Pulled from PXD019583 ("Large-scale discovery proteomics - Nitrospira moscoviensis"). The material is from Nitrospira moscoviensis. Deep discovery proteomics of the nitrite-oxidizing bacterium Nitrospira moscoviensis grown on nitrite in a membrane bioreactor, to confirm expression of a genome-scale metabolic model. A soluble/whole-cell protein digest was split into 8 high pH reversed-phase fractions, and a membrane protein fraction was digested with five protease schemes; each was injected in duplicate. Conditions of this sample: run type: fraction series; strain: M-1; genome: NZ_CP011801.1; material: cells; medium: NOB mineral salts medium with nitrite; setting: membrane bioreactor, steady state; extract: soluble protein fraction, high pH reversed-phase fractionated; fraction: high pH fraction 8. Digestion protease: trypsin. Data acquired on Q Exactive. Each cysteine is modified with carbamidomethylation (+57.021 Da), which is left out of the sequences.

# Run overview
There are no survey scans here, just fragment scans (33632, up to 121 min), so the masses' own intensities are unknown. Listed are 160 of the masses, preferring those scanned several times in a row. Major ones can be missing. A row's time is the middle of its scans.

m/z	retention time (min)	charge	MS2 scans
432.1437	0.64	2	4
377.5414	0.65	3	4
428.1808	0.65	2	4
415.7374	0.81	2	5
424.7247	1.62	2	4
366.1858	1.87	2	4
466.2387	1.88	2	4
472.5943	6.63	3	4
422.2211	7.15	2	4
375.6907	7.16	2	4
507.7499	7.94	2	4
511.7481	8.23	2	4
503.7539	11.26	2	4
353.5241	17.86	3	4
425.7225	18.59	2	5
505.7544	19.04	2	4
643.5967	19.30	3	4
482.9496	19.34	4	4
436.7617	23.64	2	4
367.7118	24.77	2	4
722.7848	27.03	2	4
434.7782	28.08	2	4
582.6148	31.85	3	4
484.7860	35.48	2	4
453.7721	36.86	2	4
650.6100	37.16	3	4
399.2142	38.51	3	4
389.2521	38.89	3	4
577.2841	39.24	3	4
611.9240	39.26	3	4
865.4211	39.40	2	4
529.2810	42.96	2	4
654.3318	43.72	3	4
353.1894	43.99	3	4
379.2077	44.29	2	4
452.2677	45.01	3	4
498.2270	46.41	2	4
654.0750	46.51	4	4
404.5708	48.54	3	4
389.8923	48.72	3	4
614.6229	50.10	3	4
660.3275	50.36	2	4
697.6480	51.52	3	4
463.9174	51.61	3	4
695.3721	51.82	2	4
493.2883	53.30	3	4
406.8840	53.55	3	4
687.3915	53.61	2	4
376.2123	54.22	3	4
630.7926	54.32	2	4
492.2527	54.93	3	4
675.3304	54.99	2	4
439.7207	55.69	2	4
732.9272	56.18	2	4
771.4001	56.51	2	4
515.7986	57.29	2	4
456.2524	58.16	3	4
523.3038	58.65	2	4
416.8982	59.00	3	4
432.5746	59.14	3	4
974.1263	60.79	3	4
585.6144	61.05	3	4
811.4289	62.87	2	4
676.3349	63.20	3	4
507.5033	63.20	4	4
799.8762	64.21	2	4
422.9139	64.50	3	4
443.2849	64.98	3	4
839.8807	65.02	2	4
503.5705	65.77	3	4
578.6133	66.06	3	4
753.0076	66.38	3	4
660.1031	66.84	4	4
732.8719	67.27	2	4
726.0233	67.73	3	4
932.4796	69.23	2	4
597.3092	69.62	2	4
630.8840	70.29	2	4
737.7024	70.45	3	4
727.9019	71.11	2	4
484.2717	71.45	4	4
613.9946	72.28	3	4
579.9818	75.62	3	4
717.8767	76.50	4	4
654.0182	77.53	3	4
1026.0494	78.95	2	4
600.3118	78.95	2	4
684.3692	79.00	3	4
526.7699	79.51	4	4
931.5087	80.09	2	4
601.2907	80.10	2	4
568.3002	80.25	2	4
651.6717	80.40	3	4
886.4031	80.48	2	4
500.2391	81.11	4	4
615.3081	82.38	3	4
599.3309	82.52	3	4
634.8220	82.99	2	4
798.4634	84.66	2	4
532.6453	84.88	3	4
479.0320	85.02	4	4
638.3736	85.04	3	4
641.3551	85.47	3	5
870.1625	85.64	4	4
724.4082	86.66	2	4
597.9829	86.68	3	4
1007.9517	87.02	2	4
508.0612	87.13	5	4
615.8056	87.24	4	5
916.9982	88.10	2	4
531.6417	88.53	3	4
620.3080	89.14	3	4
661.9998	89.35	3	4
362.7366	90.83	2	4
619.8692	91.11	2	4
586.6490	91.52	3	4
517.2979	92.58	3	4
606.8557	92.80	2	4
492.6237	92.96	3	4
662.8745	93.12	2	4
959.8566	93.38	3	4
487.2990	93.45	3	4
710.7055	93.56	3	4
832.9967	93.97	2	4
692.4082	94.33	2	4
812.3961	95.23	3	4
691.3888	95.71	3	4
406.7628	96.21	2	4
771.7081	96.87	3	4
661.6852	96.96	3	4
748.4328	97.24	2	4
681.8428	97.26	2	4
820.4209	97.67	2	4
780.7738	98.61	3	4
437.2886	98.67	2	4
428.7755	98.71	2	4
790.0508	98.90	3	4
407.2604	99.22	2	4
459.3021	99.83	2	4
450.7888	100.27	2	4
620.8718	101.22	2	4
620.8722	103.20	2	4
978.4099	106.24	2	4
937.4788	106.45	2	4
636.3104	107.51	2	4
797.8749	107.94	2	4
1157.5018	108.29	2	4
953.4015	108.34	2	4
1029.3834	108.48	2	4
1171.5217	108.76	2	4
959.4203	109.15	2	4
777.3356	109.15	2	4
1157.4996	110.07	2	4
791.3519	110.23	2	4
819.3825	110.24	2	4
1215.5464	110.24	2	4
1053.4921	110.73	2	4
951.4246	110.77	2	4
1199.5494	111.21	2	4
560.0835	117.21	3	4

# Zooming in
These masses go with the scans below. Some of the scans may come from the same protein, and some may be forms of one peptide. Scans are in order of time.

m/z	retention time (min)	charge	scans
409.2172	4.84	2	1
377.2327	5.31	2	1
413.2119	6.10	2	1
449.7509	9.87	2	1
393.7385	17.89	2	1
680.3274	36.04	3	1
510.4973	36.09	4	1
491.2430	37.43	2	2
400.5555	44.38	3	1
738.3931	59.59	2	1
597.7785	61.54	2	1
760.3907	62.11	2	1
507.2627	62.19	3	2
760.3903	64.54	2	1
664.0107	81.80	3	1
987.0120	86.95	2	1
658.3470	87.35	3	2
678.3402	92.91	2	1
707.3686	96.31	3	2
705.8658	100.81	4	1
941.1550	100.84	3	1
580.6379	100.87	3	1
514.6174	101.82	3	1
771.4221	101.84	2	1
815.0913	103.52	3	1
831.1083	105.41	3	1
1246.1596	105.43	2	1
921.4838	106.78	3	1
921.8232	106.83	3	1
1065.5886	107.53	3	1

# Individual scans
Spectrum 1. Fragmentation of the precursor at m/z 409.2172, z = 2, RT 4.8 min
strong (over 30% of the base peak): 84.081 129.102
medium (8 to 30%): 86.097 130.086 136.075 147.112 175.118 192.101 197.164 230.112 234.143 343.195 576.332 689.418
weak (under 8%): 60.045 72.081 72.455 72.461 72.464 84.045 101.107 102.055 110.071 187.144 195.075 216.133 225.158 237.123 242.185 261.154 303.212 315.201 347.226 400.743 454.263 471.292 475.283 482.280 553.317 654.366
Assignment: YTAAVHR
Est. probability: 0.90
Not ruled out: none close
From: Putative Peptidase U62, TldE-like (NITMOv2_4830, A0A0K2GJR6)
Labelled peaks:
| m/z | ion |
|---|---|
| 175.118 | y1 |
| 482.280 | y4 |
| 553.317 | y5 |
| 654.366 | y6 |
| 237.123 | a2 |
| 72.081 | imm(V) |
| 110.071 | imm(H) |
| 136.075 | imm(Y) |

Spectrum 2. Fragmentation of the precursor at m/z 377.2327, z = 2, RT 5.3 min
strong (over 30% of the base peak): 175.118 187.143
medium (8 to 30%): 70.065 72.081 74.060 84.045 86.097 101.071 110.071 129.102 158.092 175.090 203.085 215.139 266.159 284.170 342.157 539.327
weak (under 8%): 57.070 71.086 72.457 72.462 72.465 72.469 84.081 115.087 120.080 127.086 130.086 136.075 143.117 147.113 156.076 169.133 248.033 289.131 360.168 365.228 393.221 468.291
Assignment: TLAAIHK
Est. probability: 0.98
Not ruled out: none close
From: Putative Peptidase U62, TldE-like (NITMOv2_4830, A0A0K2GJR6)
Labelled peaks:
| m/z | ion |
|---|---|
| 147.113 | y1 |
| 284.170 | y2 |
| 468.291 | y4 |
| 539.327 | y5 |
| 215.139 | b2 |
| 129.102 | y1-H2O |
| 130.086 | y1-NH3 |
| 266.159 | y2-H2O |
| 74.060 | a1 |
| 187.143 | a2 |
| 393.221 | int AAIH |
| 84.081 | imm(K-NH3) |
| 86.097 | imm(L/I) |
| 110.071 | imm(H) |

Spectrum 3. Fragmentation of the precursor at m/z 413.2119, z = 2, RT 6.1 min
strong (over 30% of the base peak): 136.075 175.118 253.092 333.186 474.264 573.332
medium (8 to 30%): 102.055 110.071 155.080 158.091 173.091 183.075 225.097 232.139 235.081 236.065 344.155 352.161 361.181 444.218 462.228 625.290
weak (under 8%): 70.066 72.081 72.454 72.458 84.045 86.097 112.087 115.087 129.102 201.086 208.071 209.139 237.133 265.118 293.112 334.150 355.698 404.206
Assignment: DHVLGER
Est. probability: 0.99
Not ruled out: none close
From: Uncharacterized protein (NITMOv2_3875, A0A0K2GI12)
Labelled peaks:
| m/z | ion |
|---|---|
| 175.118 | y1 |
| 361.181 | y3 |
| 474.264 | y4 |
| 573.332 | y5 |
| 355.698 | y6^2 |
| 253.092 | b2 |
| 352.161 | b3 |
| 158.091 | y1-NH3 |
| 344.155 | y3-NH3 |
| 235.081 | b2-H2O |
| 334.150 | b3-H2O |
| 225.097 | a2 |
| 404.206 | precursor-H2O^2 |
| 209.139 | int HV-CO |
| 237.133 | int HV |
| 72.081 | imm(V) |
| 84.045 | imm(E-H2O) |
| 86.097 | imm(L/I) |
| 102.055 | imm(E) |
| 110.071 | imm(H) |
| 112.087 | imm(R-NH3) |

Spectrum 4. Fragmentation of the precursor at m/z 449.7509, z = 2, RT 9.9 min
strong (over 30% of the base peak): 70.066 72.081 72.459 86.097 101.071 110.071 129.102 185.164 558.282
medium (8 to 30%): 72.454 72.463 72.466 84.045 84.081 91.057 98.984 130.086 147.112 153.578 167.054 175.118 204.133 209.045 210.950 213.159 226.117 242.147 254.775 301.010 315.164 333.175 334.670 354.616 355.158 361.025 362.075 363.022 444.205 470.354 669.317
Assignment: VLQPQEGK
Est. probability: 0.99
Not ruled out: none close
From: Hemin import ATP-binding protein HmuV (hmuV, A0A0K2GBK2)
Labelled peaks:
| m/z | ion |
|---|---|
| 147.112 | y1 |
| 204.133 | y2 |
| 333.175 | y3 |
| 558.282 | y5 |
| 213.159 | b2 |
| 129.102 | y1-H2O |
| 130.086 | y1-NH3 |
| 315.164 | y3-H2O |
| 444.205 | y4-NH3 |
| 669.317 | y6-NH3 |
| 334.670 | y6-H2O^2 |
| 185.164 | a2 |
| 226.117 | int QP |
| 242.147 | int LQ |
| 355.158 | int PQE |
| 70.066 | imm(P) |
| 72.081 | imm(V) |
| 84.045 | imm(E-H2O) |
| 84.081 | imm(K-NH3) |
| 86.097 | imm(L/I) |
| 101.071 | imm(Q) |

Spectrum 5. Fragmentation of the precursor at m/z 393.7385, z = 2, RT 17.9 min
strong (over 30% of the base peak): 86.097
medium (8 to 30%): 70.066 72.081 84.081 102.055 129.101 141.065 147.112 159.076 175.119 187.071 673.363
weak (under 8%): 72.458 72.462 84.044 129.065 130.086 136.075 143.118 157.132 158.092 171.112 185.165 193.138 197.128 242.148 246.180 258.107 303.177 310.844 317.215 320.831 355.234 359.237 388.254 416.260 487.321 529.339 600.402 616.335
Assignment: GEIVAAVK
Est. probability: 0.99
Not ruled out: none close
From: Putative Peptidase U62, TldE-like (NITMOv2_4830, A0A0K2GJR6)
Labelled peaks:
| m/z | ion |
|---|---|
| 147.112 | y1 |
| 246.180 | y2 |
| 317.215 | y3 |
| 388.254 | y4 |
| 487.321 | y5 |
| 600.402 | y6 |
| 187.071 | b2 |
| 129.101 | y1-H2O |
| 130.086 | y1-NH3 |
| 159.076 | a2 |
| 143.118 | int VA-CO |
| 171.112 | int VA |
| 242.148 | int VAA |
| 355.234 | int IVAA |
| 72.081 | imm(V) |
| 84.044 | imm(E-H2O) |
| 84.081 | imm(K-NH3) |
| 86.097 | imm(L/I) |
| 102.055 | imm(E) |

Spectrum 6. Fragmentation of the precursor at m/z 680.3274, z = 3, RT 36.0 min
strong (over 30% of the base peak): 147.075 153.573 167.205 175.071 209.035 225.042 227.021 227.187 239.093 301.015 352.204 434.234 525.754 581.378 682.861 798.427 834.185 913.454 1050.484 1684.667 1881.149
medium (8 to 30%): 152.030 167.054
Assignment: SSGDDTLVTLHDQHVGTTR
Est. probability: 0.90
Not ruled out: none close
From: Putative Peptidase U62, TldE-like (NITMOv2_4830, A0A0K2GJR6)
Labelled peaks:
| m/z | ion |
|---|---|
| 434.234 | y4 |
| 798.427 | y7 |
| 913.454 | y8 |
| 525.754 | y9^2 |
| 175.071 | b2 |
| 147.075 | a2 |

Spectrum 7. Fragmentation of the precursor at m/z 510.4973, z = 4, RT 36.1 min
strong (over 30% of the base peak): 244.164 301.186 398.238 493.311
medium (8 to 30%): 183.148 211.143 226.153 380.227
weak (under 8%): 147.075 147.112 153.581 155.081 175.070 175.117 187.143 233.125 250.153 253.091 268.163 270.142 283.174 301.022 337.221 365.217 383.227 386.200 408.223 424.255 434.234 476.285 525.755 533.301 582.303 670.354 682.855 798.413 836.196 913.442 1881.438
The same neutral mass as scan 6, at another charge and at about the same time. Shared peaks include scan 6's b2, y4, y7, y8 and y9^2.
Assignment: SSGDDTLVTLHDQHVGTTR
Est. probability: 0.90
Not ruled out: none close
From: Putative Peptidase U62, TldE-like (NITMOv2_4830, A0A0K2GJR6)
Labelled peaks:
| m/z | ion |
|---|---|
| 175.117 | y1 |
| 434.234 | y4 |
| 533.301 | y5 |
| 670.354 | y6 |
| 798.413 | y7 |
| 913.442 | y8 |
| 525.755 | y9^2 |
| 582.303 | y10^2 |
| 175.070 | b2 |
| 147.075 | a2 |

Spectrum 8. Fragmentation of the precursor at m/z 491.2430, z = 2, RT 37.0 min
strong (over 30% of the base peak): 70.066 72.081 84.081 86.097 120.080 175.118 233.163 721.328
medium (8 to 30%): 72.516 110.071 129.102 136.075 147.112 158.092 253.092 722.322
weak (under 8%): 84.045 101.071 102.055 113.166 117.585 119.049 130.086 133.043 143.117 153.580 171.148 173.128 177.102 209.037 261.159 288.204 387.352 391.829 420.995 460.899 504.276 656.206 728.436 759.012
Assignment: FIGCSELR
Est. probability: 0.98
Not ruled out: none close
From: Uncharacterized protein (NITMOv2_3875, A0A0K2GI12)
Labelled peaks:
| m/z | ion |
|---|---|
| 175.118 | y1 |
| 288.204 | y2 |
| 504.276 | y4 |
| 721.328 | y6 |
| 261.159 | b2 |
| 158.092 | y1-NH3 |
| 233.163 | a2 |
| 84.045 | imm(E-H2O) |
| 86.097 | imm(L/I) |
| 102.055 | imm(E) |
| 120.080 | imm(F) |
| 133.043 | imm(C(cam)) |

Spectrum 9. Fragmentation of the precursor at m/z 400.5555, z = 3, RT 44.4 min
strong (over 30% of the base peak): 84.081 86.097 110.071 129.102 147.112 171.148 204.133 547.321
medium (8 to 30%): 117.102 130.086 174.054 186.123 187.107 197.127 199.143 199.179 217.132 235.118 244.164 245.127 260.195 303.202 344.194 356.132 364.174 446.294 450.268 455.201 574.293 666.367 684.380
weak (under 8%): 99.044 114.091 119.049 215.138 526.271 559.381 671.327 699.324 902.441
Assignment: HLRDITGM[Oxidation]LK
Est. probability: 0.35
Not ruled out: none of these (0.65)
From: Nucleotidyltransferase (NITMOv2_2600, A0A0K2GDI5), if the peptide is right
Labelled peaks:
| m/z | ion |
|---|---|
| 147.112 | y1 |
| 260.195 | y2 |
| 204.133 | b3^2 |
| 129.102 | y1-H2O |
| 130.086 | y1-NH3 |
| 84.081 | imm(K-NH3) |
| 86.097 | imm(L/I) |
| 110.071 | imm(H) |

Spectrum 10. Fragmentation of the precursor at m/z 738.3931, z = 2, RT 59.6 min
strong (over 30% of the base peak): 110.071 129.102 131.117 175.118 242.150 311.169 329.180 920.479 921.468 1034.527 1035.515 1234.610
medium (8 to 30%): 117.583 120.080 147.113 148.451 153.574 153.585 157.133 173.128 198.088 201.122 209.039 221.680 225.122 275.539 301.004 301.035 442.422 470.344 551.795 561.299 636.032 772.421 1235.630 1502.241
Assignment: LQSINPYVGSLER
Est. probability: 0.99
Not ruled out: none close
From: Uncharacterized protein (NITMOv2_3875, A0A0K2GI12)
Labelled peaks:
| m/z | ion |
|---|---|
| 175.118 | y1 |
| 561.299 | y5 |
| 920.479 | y8 |
| 1034.527 | y9 |
| 242.150 | b2 |
| 329.180 | b3 |
| 225.122 | b2-NH3 |
| 311.169 | b3-H2O |

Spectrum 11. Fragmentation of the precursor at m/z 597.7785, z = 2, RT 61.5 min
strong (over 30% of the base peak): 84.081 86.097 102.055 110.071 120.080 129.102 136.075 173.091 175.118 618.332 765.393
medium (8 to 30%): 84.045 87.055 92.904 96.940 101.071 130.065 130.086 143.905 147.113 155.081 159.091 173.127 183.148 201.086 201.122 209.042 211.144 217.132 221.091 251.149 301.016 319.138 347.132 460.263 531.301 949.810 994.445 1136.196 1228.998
Assignment: AENDFSAWVR
Est. probability: 0.99
Not ruled out: none close
From: Uncharacterized protein (NITMOv2_3875, A0A0K2GI12)
Labelled peaks:
| m/z | ion |
|---|---|
| 175.118 | y1 |
| 460.263 | y3 |
| 531.301 | y4 |
| 618.332 | y5 |
| 765.393 | y6 |
| 201.086 | b2 |
| 173.091 | a2 |
| 84.045 | imm(E-H2O) |
| 87.055 | imm(N) |
| 102.055 | imm(E) |
| 120.080 | imm(F) |
| 159.091 | imm(W) |

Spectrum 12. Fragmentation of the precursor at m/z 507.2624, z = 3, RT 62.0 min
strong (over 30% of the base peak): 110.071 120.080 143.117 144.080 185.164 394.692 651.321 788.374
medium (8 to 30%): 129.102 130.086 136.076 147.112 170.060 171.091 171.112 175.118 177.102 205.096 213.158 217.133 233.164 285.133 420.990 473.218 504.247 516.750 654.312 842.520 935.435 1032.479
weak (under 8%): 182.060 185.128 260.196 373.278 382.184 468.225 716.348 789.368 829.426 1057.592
Assignment: VIFGAPFHFNQSR
Est. probability: 0.99
Not ruled out: none close
From: Uncharacterized protein (NITMOv2_3875, A0A0K2GI12)
Labelled peaks:
| m/z | ion |
|---|---|
| 175.118 | y1 |
| 504.247 | y4 |
| 651.321 | y5 |
| 788.374 | y6 |
| 394.692 | y6^2 |
| 935.435 | y7 |
| 468.225 | y7^2 |
| 516.750 | y8^2 |
| 654.312 | y11^2 |
| 213.158 | b2 |
| 185.164 | a2 |
| 177.102 | int FG-CO |
| 205.096 | int FG |
| 285.133 | int FH |
| 382.184 | int PFH |
| 110.071 | imm(H) |
| 120.080 | imm(F) |

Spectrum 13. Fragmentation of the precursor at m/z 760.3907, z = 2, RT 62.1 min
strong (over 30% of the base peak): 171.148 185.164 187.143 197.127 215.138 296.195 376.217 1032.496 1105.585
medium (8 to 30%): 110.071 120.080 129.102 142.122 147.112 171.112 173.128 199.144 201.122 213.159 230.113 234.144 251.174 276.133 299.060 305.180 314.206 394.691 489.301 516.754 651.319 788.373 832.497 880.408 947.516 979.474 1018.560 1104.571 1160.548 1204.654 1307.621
The same neutral mass as scan 12, in a different charge state and at about the same time. The peaks in common include that scan's b2, y5, y6, y6^2 and y8^2.
Assignment: VIFGAPFHFNQSR
Est. probability: 0.90
Not ruled out: none close
From: Uncharacterized protein (NITMOv2_3875, A0A0K2GI12)
Labelled peaks:
| m/z | ion |
|---|---|
| 651.319 | y5 |
| 788.373 | y6 |
| 394.691 | y6^2 |
| 1032.496 | y8 |
| 516.754 | y8^2 |
| 1160.548 | y10 |
| 1307.621 | y11 |
| 213.159 | b2 |
| 185.164 | a2 |
| 276.133 | int FGA |
| 110.071 | imm(H) |
| 120.080 | imm(F) |
Another precursor seems to contribute: LTVVSADTQLLAASK (2+), giving y1 147.112, b2 215.138, y2 234.144, y3 305.180, b3 314.206, y4 376.217, y5 489.301

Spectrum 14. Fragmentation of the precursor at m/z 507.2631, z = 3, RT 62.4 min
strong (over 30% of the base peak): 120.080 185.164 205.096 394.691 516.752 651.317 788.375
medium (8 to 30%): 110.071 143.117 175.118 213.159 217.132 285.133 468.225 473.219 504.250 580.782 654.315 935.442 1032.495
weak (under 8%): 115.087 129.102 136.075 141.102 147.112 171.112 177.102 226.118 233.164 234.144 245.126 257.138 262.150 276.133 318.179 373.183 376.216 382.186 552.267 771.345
Same neutral mass as scan 13, in a different charge state and at about the same time. Shared peaks include that scan's b2, y5, y6, y6^2, y8 and y8^2.
Assignment: VIFGAPFHFNQSR
Est. probability: 0.99
Not ruled out: none close
From: Uncharacterized protein (NITMOv2_3875, A0A0K2GI12)
Labelled peaks:
| m/z | ion |
|---|---|
| 175.118 | y1 |
| 262.150 | y2 |
| 504.250 | y4 |
| 651.317 | y5 |
| 788.375 | y6 |
| 394.691 | y6^2 |
| 935.442 | y7 |
| 468.225 | y7^2 |
| 1032.495 | y8 |
| 516.752 | y8^2 |
| 552.267 | y9^2 |
| 580.782 | y10^2 |
| 654.315 | y11^2 |
| 213.159 | b2 |
| 245.126 | y2-NH3 |
| 373.183 | y3-NH3 |
| 771.345 | y6-NH3 |
| 185.164 | a2 |
| 177.102 | int FG-CO |
| 205.096 | int FG |
| 226.118 | int GAP |
| 257.138 | int FH-CO |
| 276.133 | int FGA |
| 285.133 | int FH |
| 318.179 | int IFG |
| 382.186 | int PFH |
| 110.071 | imm(H) |
| 120.080 | imm(F) |

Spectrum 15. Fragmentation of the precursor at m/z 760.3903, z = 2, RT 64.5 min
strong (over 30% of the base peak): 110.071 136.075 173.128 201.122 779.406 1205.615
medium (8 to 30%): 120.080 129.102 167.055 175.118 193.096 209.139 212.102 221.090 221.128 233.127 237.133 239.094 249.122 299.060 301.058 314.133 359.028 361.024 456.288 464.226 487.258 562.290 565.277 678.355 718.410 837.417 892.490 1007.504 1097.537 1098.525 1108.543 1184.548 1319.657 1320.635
Assignment: TVNPTDLTLTGMTR
Est. probability: 0.99
Not ruled out: none close
From: Putative Peptidase U62, TldE-like (NITMOv2_4830, A0A0K2GJR6)
Labelled peaks:
| m/z | ion |
|---|---|
| 175.118 | y1 |
| 464.226 | y4 |
| 565.277 | y5 |
| 678.355 | y6 |
| 779.406 | y7 |
| 892.490 | y8 |
| 1205.615 | y11 |
| 1319.657 | y12 |
| 201.122 | b2 |
| 173.128 | a2 |
| 212.102 | int NP |
| 314.133 | int PTD |

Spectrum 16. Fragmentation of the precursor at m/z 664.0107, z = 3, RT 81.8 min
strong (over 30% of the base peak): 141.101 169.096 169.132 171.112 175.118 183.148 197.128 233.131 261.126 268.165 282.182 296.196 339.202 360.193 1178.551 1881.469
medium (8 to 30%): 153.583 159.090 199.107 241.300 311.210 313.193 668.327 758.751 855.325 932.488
Assignment: M[Oxidation]LVPAVALPEFHFSSATR picked at isotope +1
Est. probability: 0.85
Not ruled out: none of these (0.15)
From: Putative Peptidase U62, TldE-like (NITMOv2_4830, A0A0K2GJR6)
Labelled peaks:
| m/z | ion |
|---|---|
| 175.118 | y1 |
| 668.327 | y6 |
| 1178.551 | y10 |
| 261.126 | b2 |
| 360.193 | b3 |
| 197.128 | b2-CH4SO |
| 296.196 | b3-CH4SO |
| 233.131 | a2 |
| 268.165 | int VPA |
| 282.182 | int ALP |
| 339.202 | int PAVA |

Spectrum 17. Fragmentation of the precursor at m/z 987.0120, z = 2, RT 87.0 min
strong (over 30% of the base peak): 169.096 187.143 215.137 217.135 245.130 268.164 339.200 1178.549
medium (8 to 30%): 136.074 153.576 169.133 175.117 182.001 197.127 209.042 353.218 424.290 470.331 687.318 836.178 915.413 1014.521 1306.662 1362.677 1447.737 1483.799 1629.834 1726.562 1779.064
Assignment: MLVPAVALPEFHFSSATR
Est. probability: 0.90
Not ruled out: none close
From: Putative Peptidase U62, TldE-like (NITMOv2_4830, A0A0K2GJR6)
Labelled peaks:
| m/z | ion |
|---|---|
| 175.117 | y1 |
| 1178.549 | y10 |
| 1362.677 | y12 |
| 1629.834 | y15 |
| 245.130 | b2 |
| 217.135 | a2 |
| 268.164 | int VPA |
| 339.200 | int PAVA |

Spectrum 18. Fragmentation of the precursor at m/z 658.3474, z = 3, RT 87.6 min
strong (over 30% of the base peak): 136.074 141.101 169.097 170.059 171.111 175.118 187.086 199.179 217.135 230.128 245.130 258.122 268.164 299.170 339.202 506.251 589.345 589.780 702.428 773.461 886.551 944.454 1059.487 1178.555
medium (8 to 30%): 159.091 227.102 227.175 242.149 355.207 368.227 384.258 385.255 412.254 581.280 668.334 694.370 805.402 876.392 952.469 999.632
Same neutral mass as scan 17, at another charge. The peaks in common include scan 17's b2, y1 and y10.
Assignment: MLVPAVALPEFHFSSATR
Est. probability: 0.90
Not ruled out: none close
From: Putative Peptidase U62, TldE-like (NITMOv2_4830, A0A0K2GJR6)
Labelled peaks:
| m/z | ion |
|---|---|
| 175.118 | y1 |
| 668.334 | y6 |
| 952.469 | y8 |
| 1178.555 | y10 |
| 589.780 | y10^2 |
| 245.130 | b2 |
| 217.135 | a2 |
| 242.149 | int AVA |
| 268.164 | int VPA |
| 339.202 | int PAVA |

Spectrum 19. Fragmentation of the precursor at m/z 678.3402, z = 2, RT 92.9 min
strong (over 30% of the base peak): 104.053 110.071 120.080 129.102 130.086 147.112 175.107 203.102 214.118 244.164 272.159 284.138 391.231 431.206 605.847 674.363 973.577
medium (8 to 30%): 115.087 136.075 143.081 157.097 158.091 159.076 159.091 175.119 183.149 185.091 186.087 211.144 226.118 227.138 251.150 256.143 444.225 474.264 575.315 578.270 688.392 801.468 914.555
Assignment: TTNAFFPWFPK
Est. probability: 0.99
Not ruled out: none close
From: Uncharacterized protein (NITMOv2_4839, A0A0K2GKQ6)
Labelled peaks:
| m/z | ion |
|---|---|
| 147.112 | y1 |
| 244.164 | y2 |
| 391.231 | y3 |
| 674.363 | y5 |
| 203.102 | b2 |
| 129.102 | y1-H2O |
| 130.086 | y1-NH3 |
| 227.138 | y2-NH3 |
| 185.091 | b2-H2O |
| 175.107 | a2 |
| 431.206 | int FPW |
| 578.270 | int FFPW |
| 120.080 | imm(F) |
| 159.091 | imm(W) |

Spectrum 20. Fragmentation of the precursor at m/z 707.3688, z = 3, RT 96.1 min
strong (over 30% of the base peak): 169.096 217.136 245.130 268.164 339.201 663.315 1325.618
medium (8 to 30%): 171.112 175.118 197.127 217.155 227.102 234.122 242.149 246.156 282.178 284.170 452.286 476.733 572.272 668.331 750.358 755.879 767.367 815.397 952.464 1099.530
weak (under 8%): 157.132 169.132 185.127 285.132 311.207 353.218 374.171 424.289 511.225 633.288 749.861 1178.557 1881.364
Relative to scan 18, this peptide measures about 147.06 Da heavier. Recurring here: scan 18's b2. Shifted by that mass, divided by the ion's charge: that scan's y6 to 815.397 (y7 here), y8 to 1099.530 (y9 here), y10 to 1325.618 (y11 here), y10^2 to 663.315 (y11^2 here).
Assignment: MLVPAVALPEFHFSSATRF
Est. probability: 0.90
Not ruled out: none close
From: Putative Peptidase U62, TldE-like (NITMOv2_4830, A0A0K2GJR6)
Labelled peaks:
| m/z | ion |
|---|---|
| 668.331 | y6 |
| 815.397 | y7 |
| 952.464 | y8 |
| 476.733 | y8^2 |
| 1099.530 | y9 |
| 1325.618 | y11 |
| 663.315 | y11^2 |
| 245.130 | b2 |
| 217.136 | a2 |
| 157.132 | int AL-CO |
| 169.096 | int PA |
| 169.132 | int VP-CO |
| 171.112 | int AV |
| 185.127 | int AL |
| 197.127 | int VP |
| 227.102 | int PE |
| 242.149 | int AVA |
| 268.164 | int VPA |
| 282.178 | int ALP |
| 285.132 | int FH |
| 339.201 | int PAVA |
| 374.171 | int PEF |
| 452.286 | int PAVAL |
| 511.225 | int PEFH |

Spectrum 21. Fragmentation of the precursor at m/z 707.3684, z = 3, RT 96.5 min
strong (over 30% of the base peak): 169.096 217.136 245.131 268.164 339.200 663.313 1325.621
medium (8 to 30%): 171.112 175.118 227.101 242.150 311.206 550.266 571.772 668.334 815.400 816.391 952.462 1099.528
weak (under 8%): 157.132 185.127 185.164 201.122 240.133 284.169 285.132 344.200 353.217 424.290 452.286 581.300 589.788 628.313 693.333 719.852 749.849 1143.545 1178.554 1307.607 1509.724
The same precursor as scan 20 and at about the same time. Shared peaks include that scan's b2, y6, y7, y8, y9, y11 and y11^2.
Assignment: MLVPAVALPEFHFSSATRF
Est. probability: 0.99
Not ruled out: none close
From: Putative Peptidase U62, TldE-like (NITMOv2_4830, A0A0K2GJR6)
Labelled peaks:
| m/z | ion |
|---|---|
| 581.300 | y5 |
| 668.334 | y6 |
| 815.400 | y7 |
| 952.462 | y8 |
| 1099.528 | y9 |
| 550.266 | y9^2 |
| 1325.621 | y11 |
| 663.313 | y11^2 |
| 719.852 | y12^2 |
| 1509.724 | y13 |
| 245.131 | b2 |
| 344.200 | b3 |
| 1307.607 | y11-H2O |
| 217.136 | a2 |
| 157.132 | int AL-CO |
| 169.096 | int PA |
| 171.112 | int AV |
| 185.127 | int AL |
| 227.101 | int PE |
| 242.150 | int AVA |
| 268.164 | int VPA |
| 285.132 | int FH |
| 339.200 | int PAVA |
| 452.286 | int PAVAL |

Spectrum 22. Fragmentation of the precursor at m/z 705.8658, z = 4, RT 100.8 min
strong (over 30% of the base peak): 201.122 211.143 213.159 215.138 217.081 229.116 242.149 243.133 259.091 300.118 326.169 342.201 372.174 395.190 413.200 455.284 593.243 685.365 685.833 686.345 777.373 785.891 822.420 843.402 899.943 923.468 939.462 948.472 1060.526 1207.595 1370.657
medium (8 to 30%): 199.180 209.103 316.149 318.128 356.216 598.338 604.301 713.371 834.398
Assignment: LVELIEEVPLDSIYFHTHSYFLR
Est. probability: 0.99
Not ruled out: none close
From: Uncharacterized protein (NITMOv2_3875, A0A0K2GI12)
Labelled peaks:
| m/z | ion |
|---|---|
| 598.338 | y4 |
| 685.365 | y5 |
| 822.420 | y6 |
| 923.468 | y7 |
| 1060.526 | y8 |
| 1207.595 | y9 |
| 604.301 | y9^2 |
| 1370.657 | y10 |
| 685.833 | y10^2 |
| 785.891 | y12^2 |
| 843.402 | y13^2 |
| 899.943 | y14^2 |
| 948.472 | y15^2 |
| 213.159 | b2 |
| 342.201 | b3 |
| 455.284 | b4 |
| 777.373 | y12-NH3^2 |
| 834.398 | y13-H2O^2 |
| 939.462 | y15-H2O^2 |
| 201.122 | int SI |
| 211.143 | int PL |
| 215.138 | int EL-CO |
| 229.116 | int VE |
| 243.133 | int EL |
| 259.091 | int EE |
| 316.149 | int LDS |
| 326.169 | int EVP |
| 356.216 | int ELI |
| 372.174 | int IEE |
| 413.200 | int PLDS |

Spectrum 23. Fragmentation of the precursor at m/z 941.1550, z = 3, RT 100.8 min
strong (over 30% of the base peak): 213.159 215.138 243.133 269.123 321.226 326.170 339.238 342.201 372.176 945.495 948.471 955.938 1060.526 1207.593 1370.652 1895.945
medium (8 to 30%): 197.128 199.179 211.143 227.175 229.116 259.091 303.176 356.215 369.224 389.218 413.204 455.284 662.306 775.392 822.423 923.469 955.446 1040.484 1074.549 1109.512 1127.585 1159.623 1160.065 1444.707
Assignment: LVELIEEVPLDSIYFHTHSYFLR picked at isotope +1
Est. probability: 0.90
Not ruled out: none close
From: Uncharacterized protein (NITMOv2_3875, A0A0K2GI12)
Labelled peaks:
| m/z | ion |
|---|---|
| 822.423 | y6 |
| 923.469 | y7 |
| 1060.526 | y8 |
| 1207.593 | y9 |
| 1370.652 | y10 |
| 1895.945 | y15 |
| 948.471 | y15^2 |
| 213.159 | b2 |
| 342.201 | b3 |
| 455.284 | b4 |
| 326.170 | int EVP |
| 356.215 | int ELI |
| 372.176 | int IEE |
| 413.204 | int PLDS |

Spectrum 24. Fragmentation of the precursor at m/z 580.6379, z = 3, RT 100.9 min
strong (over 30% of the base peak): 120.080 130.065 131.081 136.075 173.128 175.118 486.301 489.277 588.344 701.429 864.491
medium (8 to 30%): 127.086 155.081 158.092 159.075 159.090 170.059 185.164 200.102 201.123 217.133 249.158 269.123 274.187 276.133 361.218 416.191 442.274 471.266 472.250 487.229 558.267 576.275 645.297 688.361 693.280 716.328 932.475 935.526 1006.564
Assignment: SAFGAAASAAAYLVQSVR
Est. probability: 0.99
Not ruled out: none close
From: Hemin import ATP-binding protein HmuV (hmuV, A0A0K2GBK2)
Labelled peaks:
| m/z | ion |
|---|---|
| 175.118 | y1 |
| 274.187 | y2 |
| 361.218 | y3 |
| 489.277 | y4 |
| 588.344 | y5 |
| 701.429 | y6 |
| 864.491 | y7 |
| 935.526 | y8 |
| 1006.564 | y9 |
| 159.075 | b2 |
| 576.275 | b7 |
| 158.092 | y1-NH3 |
| 471.266 | y4-H2O |
| 472.250 | y4-NH3 |
| 416.191 | b5-H2O |
| 487.229 | b6-H2O |
| 558.267 | b7-H2O |
| 645.297 | b8-H2O |
| 716.328 | b9-H2O |
| 131.081 | a2 |
| 200.102 | int GAA |
| 276.133 | int AFG |
| 120.080 | imm(F) |
| 136.075 | imm(Y) |

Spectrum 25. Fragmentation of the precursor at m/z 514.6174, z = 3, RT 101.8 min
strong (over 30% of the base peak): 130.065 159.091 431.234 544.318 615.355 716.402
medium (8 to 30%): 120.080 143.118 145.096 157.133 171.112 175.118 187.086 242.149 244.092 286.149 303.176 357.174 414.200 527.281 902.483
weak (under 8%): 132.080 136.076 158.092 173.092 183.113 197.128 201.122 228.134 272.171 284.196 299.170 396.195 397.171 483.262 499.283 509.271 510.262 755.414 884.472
Assignment: LGLQDIWTAIQQR
Est. probability: 0.99
Not ruled out: none close
From: Nucleotidyltransferase (NITMOv2_2600, A0A0K2GDI5)
Labelled peaks:
| m/z | ion |
|---|---|
| 175.118 | y1 |
| 303.176 | y2 |
| 431.234 | y3 |
| 544.318 | y4 |
| 615.355 | y5 |
| 716.402 | y6 |
| 902.483 | y7 |
| 171.112 | b2 |
| 284.196 | b3 |
| 527.281 | b5 |
| 158.092 | y1-NH3 |
| 286.149 | y2-NH3 |
| 884.472 | y7-H2O |
| 499.283 | y8-H2O^2 |
| 509.271 | b5-H2O |
| 143.118 | a2 |
| 145.096 | int TA-CO |
| 173.092 | int TA |
| 242.149 | int LQ |
| 244.092 | int QD |
| 299.170 | int GLQ |
| 357.174 | int LQD |
| 414.200 | int GLQD |
| 159.091 | imm(W) |

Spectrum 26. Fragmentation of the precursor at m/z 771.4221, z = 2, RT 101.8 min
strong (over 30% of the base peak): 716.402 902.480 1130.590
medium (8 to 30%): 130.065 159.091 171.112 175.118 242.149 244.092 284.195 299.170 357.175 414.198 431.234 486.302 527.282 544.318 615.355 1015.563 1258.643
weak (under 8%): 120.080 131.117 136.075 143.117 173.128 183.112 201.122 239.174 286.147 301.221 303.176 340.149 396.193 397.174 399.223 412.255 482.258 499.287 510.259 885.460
Same neutral mass as scan 25, at another charge and at about the same time. Shared peaks include scan 25's b5, y1, y2, y3, y4, y5, y6 and y7.
Assignment: LGLQDIWTAIQQR
Est. probability: 0.99
Not ruled out: none close
From: Nucleotidyltransferase (NITMOv2_2600, A0A0K2GDI5)
Labelled peaks:
| m/z | ion |
|---|---|
| 175.118 | y1 |
| 303.176 | y2 |
| 431.234 | y3 |
| 544.318 | y4 |
| 615.355 | y5 |
| 716.402 | y6 |
| 902.480 | y7 |
| 1015.563 | y8 |
| 1130.590 | y9 |
| 1258.643 | y10 |
| 171.112 | b2 |
| 284.195 | b3 |
| 412.255 | b4 |
| 527.282 | b5 |
| 286.147 | y2-NH3 |
| 885.460 | y7-NH3 |
| 510.259 | b5-NH3 |
| 143.117 | a2 |
| 499.287 | a5 |
| 242.149 | int LQ |
| 244.092 | int QD |
| 299.170 | int GLQ |
| 357.175 | int LQD |
| 414.198 | int GLQD |
| 159.091 | imm(W) |

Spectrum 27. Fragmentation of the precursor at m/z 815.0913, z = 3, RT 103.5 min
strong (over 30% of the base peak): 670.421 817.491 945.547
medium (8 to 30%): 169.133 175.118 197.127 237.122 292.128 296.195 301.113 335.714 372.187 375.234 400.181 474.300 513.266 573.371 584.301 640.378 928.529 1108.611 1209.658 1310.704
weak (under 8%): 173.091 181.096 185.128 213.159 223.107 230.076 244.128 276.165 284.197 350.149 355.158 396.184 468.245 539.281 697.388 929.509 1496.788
Assignment: AGGDVLALSYWTTYQFPVVVTR
Est. probability: 0.99
Not ruled out: none close
From: dTDP-glucose 4,6-dehydratase (rmlB, A0A0K2GGY4)
Labelled peaks:
| m/z | ion |
|---|---|
| 175.118 | y1 |
| 276.165 | y2 |
| 375.234 | y3 |
| 474.300 | y4 |
| 573.371 | y5 |
| 670.421 | y6 |
| 335.714 | y6^2 |
| 817.491 | y7 |
| 945.547 | y8 |
| 1108.611 | y9 |
| 1209.658 | y10 |
| 1310.704 | y11 |
| 1496.788 | y12 |
| 301.113 | b4 |
| 400.181 | b5 |
| 513.266 | b6 |
| 584.301 | b7 |
| 697.388 | b8 |
| 928.529 | y8-NH3 |
| 372.187 | a5 |
| 169.133 | int PV-CO |
| 185.128 | int LA |
| 197.127 | int PV |
| 213.159 | int VL |
| 230.076 | int GGD |
| 284.197 | int VLA |
| 292.128 | int YQ |
| 296.195 | int PVV |
| 350.149 | int YW |

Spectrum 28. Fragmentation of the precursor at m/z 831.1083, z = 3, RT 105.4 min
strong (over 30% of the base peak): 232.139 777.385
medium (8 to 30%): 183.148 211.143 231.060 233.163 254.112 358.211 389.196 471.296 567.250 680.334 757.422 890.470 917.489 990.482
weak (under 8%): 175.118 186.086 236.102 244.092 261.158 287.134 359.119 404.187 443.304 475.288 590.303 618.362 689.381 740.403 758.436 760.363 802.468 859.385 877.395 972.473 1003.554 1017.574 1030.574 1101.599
Assignment: FIPLFITNAIDDQLLPLYGDGR
Est. probability: 0.99
Not ruled out: none close
From: dTDP-glucose 4,6-dehydratase (rmlB, A0A0K2GGY4)
Labelled peaks:
| m/z | ion |
|---|---|
| 175.118 | y1 |
| 232.139 | y2 |
| 404.187 | y4 |
| 567.250 | y5 |
| 680.334 | y6 |
| 777.385 | y7 |
| 389.196 | y7^2 |
| 890.470 | y8 |
| 1003.554 | y9 |
| 261.158 | b2 |
| 358.211 | b3 |
| 471.296 | b4 |
| 618.362 | b5 |
| 1017.574 | b9 |
| 760.363 | y7-NH3 |
| 233.163 | a2 |
| 183.148 | int IP-CO |
| 186.086 | int NA |
| 211.143 | int IP |
| 231.060 | int DD |
| 244.092 | int DQ |
| 287.134 | int TNA |
| 359.119 | int DDQ |
| 475.288 | int LFIT |

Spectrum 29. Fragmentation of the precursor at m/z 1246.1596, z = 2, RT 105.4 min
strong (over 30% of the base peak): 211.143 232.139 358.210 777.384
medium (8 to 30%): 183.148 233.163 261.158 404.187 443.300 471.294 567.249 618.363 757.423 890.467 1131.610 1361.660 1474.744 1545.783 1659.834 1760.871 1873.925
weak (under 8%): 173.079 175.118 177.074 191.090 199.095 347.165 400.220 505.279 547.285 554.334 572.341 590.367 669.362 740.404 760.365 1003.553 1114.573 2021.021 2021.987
The same neutral mass as scan 28, in a different charge state and at about the same time. The peaks in common include that scan's b5, y1, y2, y4, y5, y7, y8 and y9.
Assignment: FIPLFITNAIDDQLLPLYGDGR
Est. probability: 0.99
Not ruled out: none close
From: dTDP-glucose 4,6-dehydratase (rmlB, A0A0K2GGY4)
Labelled peaks:
| m/z | ion |
|---|---|
| 175.118 | y1 |
| 232.139 | y2 |
| 347.165 | y3 |
| 404.187 | y4 |
| 567.249 | y5 |
| 777.384 | y7 |
| 890.467 | y8 |
| 1003.553 | y9 |
| 1131.610 | y10 |
| 1361.660 | y12 |
| 1474.744 | y13 |
| 1545.783 | y14 |
| 1659.834 | y15 |
| 1760.871 | y16 |
| 2021.021 | y18 |
| 261.158 | b2 |
| 358.210 | b3 |
| 471.294 | b4 |
| 618.363 | b5 |
| 760.365 | y7-NH3 |
| 1114.573 | y10-NH3 |
| 233.163 | a2 |
| 443.300 | a4 |
| 590.367 | a5 |
| 183.148 | int IP-CO |
| 211.143 | int IP |
| 400.220 | int ITNA |
| 572.341 | int PLFIT |

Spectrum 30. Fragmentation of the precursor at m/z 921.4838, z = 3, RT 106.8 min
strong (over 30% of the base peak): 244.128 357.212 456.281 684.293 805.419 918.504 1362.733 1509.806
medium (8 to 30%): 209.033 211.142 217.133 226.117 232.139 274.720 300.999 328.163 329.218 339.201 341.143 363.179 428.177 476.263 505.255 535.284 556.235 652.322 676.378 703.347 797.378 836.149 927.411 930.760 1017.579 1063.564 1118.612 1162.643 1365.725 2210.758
Assignment: TAALVPQDSQQIFPFTVLETVLMGR picked at isotope +1
Est. probability: 0.40
Not ruled out: TAALVPQDSQ[Deamidated]QIFPFTVLETVLMGR (0.25); TAALVPQ[Deamidated]DSQQIFPFTVLETVLMGR (0.15); TAALVPQDSQQ[Deamidated]IFPFTVLETVLMGR (0.15)
From: Hemin import ATP-binding protein HmuV (hmuV, A0A0K2GBK2)
Labelled peaks (first sequence):
| m/z | ion |
|---|---|
| 232.139 | y2 |
| 363.179 | y3 |
| 476.263 | y4 |
| 676.378 | y6 |
| 805.419 | y7 |
| 918.504 | y8 |
| 1017.579 | y9 |
| 1118.612 | y10 |
| 1362.733 | y12 |
| 1509.806 | y13 |
| 244.128 | b3 |
| 357.212 | b4 |
| 456.281 | b5 |
| 226.117 | b3-H2O |
| 339.201 | b4-H2O |
| 329.218 | a4 |
| 341.143 | int PQD |
| 428.177 | int PQDS |
| 556.235 | int PQDSQ |
| 684.293 | int PQDSQQ |

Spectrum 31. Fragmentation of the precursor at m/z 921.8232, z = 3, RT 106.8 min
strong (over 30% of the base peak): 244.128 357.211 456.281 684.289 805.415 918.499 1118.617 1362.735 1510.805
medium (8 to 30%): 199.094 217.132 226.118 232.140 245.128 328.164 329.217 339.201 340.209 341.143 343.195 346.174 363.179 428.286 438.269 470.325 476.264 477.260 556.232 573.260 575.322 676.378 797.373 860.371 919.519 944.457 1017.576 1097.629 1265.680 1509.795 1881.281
Assignment: TAALVPQDSQQIFPFTVLETVLMGR picked at isotope +2
Est. probability: 0.98
Not ruled out: none close
From: Hemin import ATP-binding protein HmuV (hmuV, A0A0K2GBK2)
Labelled peaks:
| m/z | ion |
|---|---|
| 232.140 | y2 |
| 363.179 | y3 |
| 476.264 | y4 |
| 575.322 | y5 |
| 676.378 | y6 |
| 805.415 | y7 |
| 918.499 | y8 |
| 1017.576 | y9 |
| 1118.617 | y10 |
| 1265.680 | y11 |
| 1362.735 | y12 |
| 1509.795 | y13 |
| 244.128 | b3 |
| 357.211 | b4 |
| 456.281 | b5 |
| 226.118 | b3-H2O |
| 339.201 | b4-H2O |
| 438.269 | b5-H2O |
| 329.217 | a4 |
| 428.286 | a5 |
| 217.132 | int FP-CO |
| 245.128 | int FP |
| 328.164 | int PFT-H2O |
| 341.143 | int PQD |
| 346.174 | int PFT |
| 556.232 | int PQDSQ |
| 684.289 | int PQDSQQ |
| 1510.805 | y13 iso1 |

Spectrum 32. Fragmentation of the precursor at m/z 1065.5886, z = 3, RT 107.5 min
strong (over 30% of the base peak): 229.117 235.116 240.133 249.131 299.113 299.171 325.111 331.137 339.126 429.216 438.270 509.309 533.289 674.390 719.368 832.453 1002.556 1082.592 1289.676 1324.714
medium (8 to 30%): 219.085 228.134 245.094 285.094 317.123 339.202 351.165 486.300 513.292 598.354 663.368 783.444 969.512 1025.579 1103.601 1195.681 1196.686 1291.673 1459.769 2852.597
Assignment: DLAPGRYPVILEPAAVAGLWTGLIWSLDAK picked at isotope +2
Est. probability: 0.90
Not ruled out: none close
From: Putative Peptidase U62, TldE-like (NITMOv2_4830, A0A0K2GJR6)
Labelled peaks:
| m/z | ion |
|---|---|
| 533.289 | y5 |
| 719.368 | y6 |
| 832.453 | y7 |
| 1002.556 | y9 |
| 1103.601 | y10 |
| 1289.676 | y11 |
| 1459.769 | y13 |
| 229.117 | b2 |
| 969.512 | b9 |
| 1082.592 | b10 |
| 1195.681 | b11 |
| 1324.714 | b12 |
| 228.134 | int VAG |
| 240.133 | int PAA |
| 299.171 | int AVAG |
| 339.202 | int LAPG |
| 1196.686 | b11 iso1 |

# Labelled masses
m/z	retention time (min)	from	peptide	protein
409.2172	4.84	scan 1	YTAAVHR	Putative Peptidase U62, TldE-like (A0A0K2GJR6)
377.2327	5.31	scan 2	TLAAIHK	Putative Peptidase U62, TldE-like (A0A0K2GJR6)
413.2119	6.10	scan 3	DHVLGER	Uncharacterized protein (A0A0K2GI12)
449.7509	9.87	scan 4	VLQPQEGK	hmuV
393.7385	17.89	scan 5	GEIVAAVK	Putative Peptidase U62, TldE-like (A0A0K2GJR6)
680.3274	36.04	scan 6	SSGDDTLVTLHDQHVGTTR	Putative Peptidase U62, TldE-like (A0A0K2GJR6)
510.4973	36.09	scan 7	SSGDDTLVTLHDQHVGTTR	Putative Peptidase U62, TldE-like (A0A0K2GJR6)
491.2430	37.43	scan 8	FIGCSELR	Uncharacterized protein (A0A0K2GI12)
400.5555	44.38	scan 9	HLRDITGM[Oxidation]LK (only a guess)	Nucleotidyltransferase (A0A0K2GDI5), if the peptide is right
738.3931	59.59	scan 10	LQSINPYVGSLER	Uncharacterized protein (A0A0K2GI12)
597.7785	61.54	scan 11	AENDFSAWVR	Uncharacterized protein (A0A0K2GI12)
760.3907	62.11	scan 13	VIFGAPFHFNQSR	Uncharacterized protein (A0A0K2GI12)
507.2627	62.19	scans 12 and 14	VIFGAPFHFNQSR	Uncharacterized protein (A0A0K2GI12)
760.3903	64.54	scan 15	TVNPTDLTLTGMTR	Putative Peptidase U62, TldE-like (A0A0K2GJR6)
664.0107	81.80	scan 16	M[Oxidation]LVPAVALPEFHFSSATR picked at isotope +1	Putative Peptidase U62, TldE-like (A0A0K2GJR6)
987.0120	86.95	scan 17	MLVPAVALPEFHFSSATR	Putative Peptidase U62, TldE-like (A0A0K2GJR6)
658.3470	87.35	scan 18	MLVPAVALPEFHFSSATR	Putative Peptidase U62, TldE-like (A0A0K2GJR6)
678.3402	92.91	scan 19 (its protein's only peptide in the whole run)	TTNAFFPWFPK	Uncharacterized protein (A0A0K2GKQ6) (rests on one peptide)
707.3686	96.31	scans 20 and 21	MLVPAVALPEFHFSSATRF	Putative Peptidase U62, TldE-like (A0A0K2GJR6)
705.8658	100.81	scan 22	LVELIEEVPLDSIYFHTHSYFLR	Uncharacterized protein (A0A0K2GI12)
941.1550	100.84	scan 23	LVELIEEVPLDSIYFHTHSYFLR picked at isotope +1	Uncharacterized protein (A0A0K2GI12)
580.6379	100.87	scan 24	SAFGAAASAAAYLVQSVR	hmuV
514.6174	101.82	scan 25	LGLQDIWTAIQQR	Nucleotidyltransferase (A0A0K2GDI5)
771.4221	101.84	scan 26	LGLQDIWTAIQQR	Nucleotidyltransferase (A0A0K2GDI5)
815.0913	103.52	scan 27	AGGDVLALSYWTTYQFPVVVTR	rmlB
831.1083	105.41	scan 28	FIPLFITNAIDDQLLPLYGDGR	rmlB
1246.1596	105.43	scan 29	FIPLFITNAIDDQLLPLYGDGR	rmlB
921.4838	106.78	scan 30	TAALVPQDSQQIFPFTVLETVLMGR picked at isotope +1 (uncertain)	hmuV
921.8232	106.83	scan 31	TAALVPQDSQQIFPFTVLETVLMGR picked at isotope +2	hmuV
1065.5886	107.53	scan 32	DLAPGRYPVILEPAAVAGLWTGLIWSLDAK picked at isotope +2	Putative Peptidase U62, TldE-like (A0A0K2GJR6)

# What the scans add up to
- Scans 1, 2, 5, 6, 7, 15, 16, 17, 18, 20, 21 and 32: 8 peptides of Putative Peptidase U62, TldE-like (NITMOv2_4830, A0A0K2GJR6). These scans cover residues 30-48, 212-218, 227-256, 320-326, 369-382, 391-398 and 430-448 of its 448 residues.
- Scans 3, 8, 10, 11, 12, 13, 14, 22 and 23: 6 peptides of Uncharacterized protein (NITMOv2_3875, A0A0K2GI12). These scans cover residues 10-17, 30-52, 74-80, 116-128, 170-179 and 191-203 of its 224 residues.
- Scans 4, 24, 30 and 31: 3 peptides of Hemin import ATP-binding protein HmuV (hmuV, A0A0K2GBK2). These scans cover residues 17-34, 82-89 and 108-132 of its 296 residues.
- Scans 27, 28 and 29: 2 peptides of dTDP-glucose 4,6-dehydratase (rmlB, A0A0K2GGY4). These scans cover residues 152-173 and 187-208 of its 341 residues.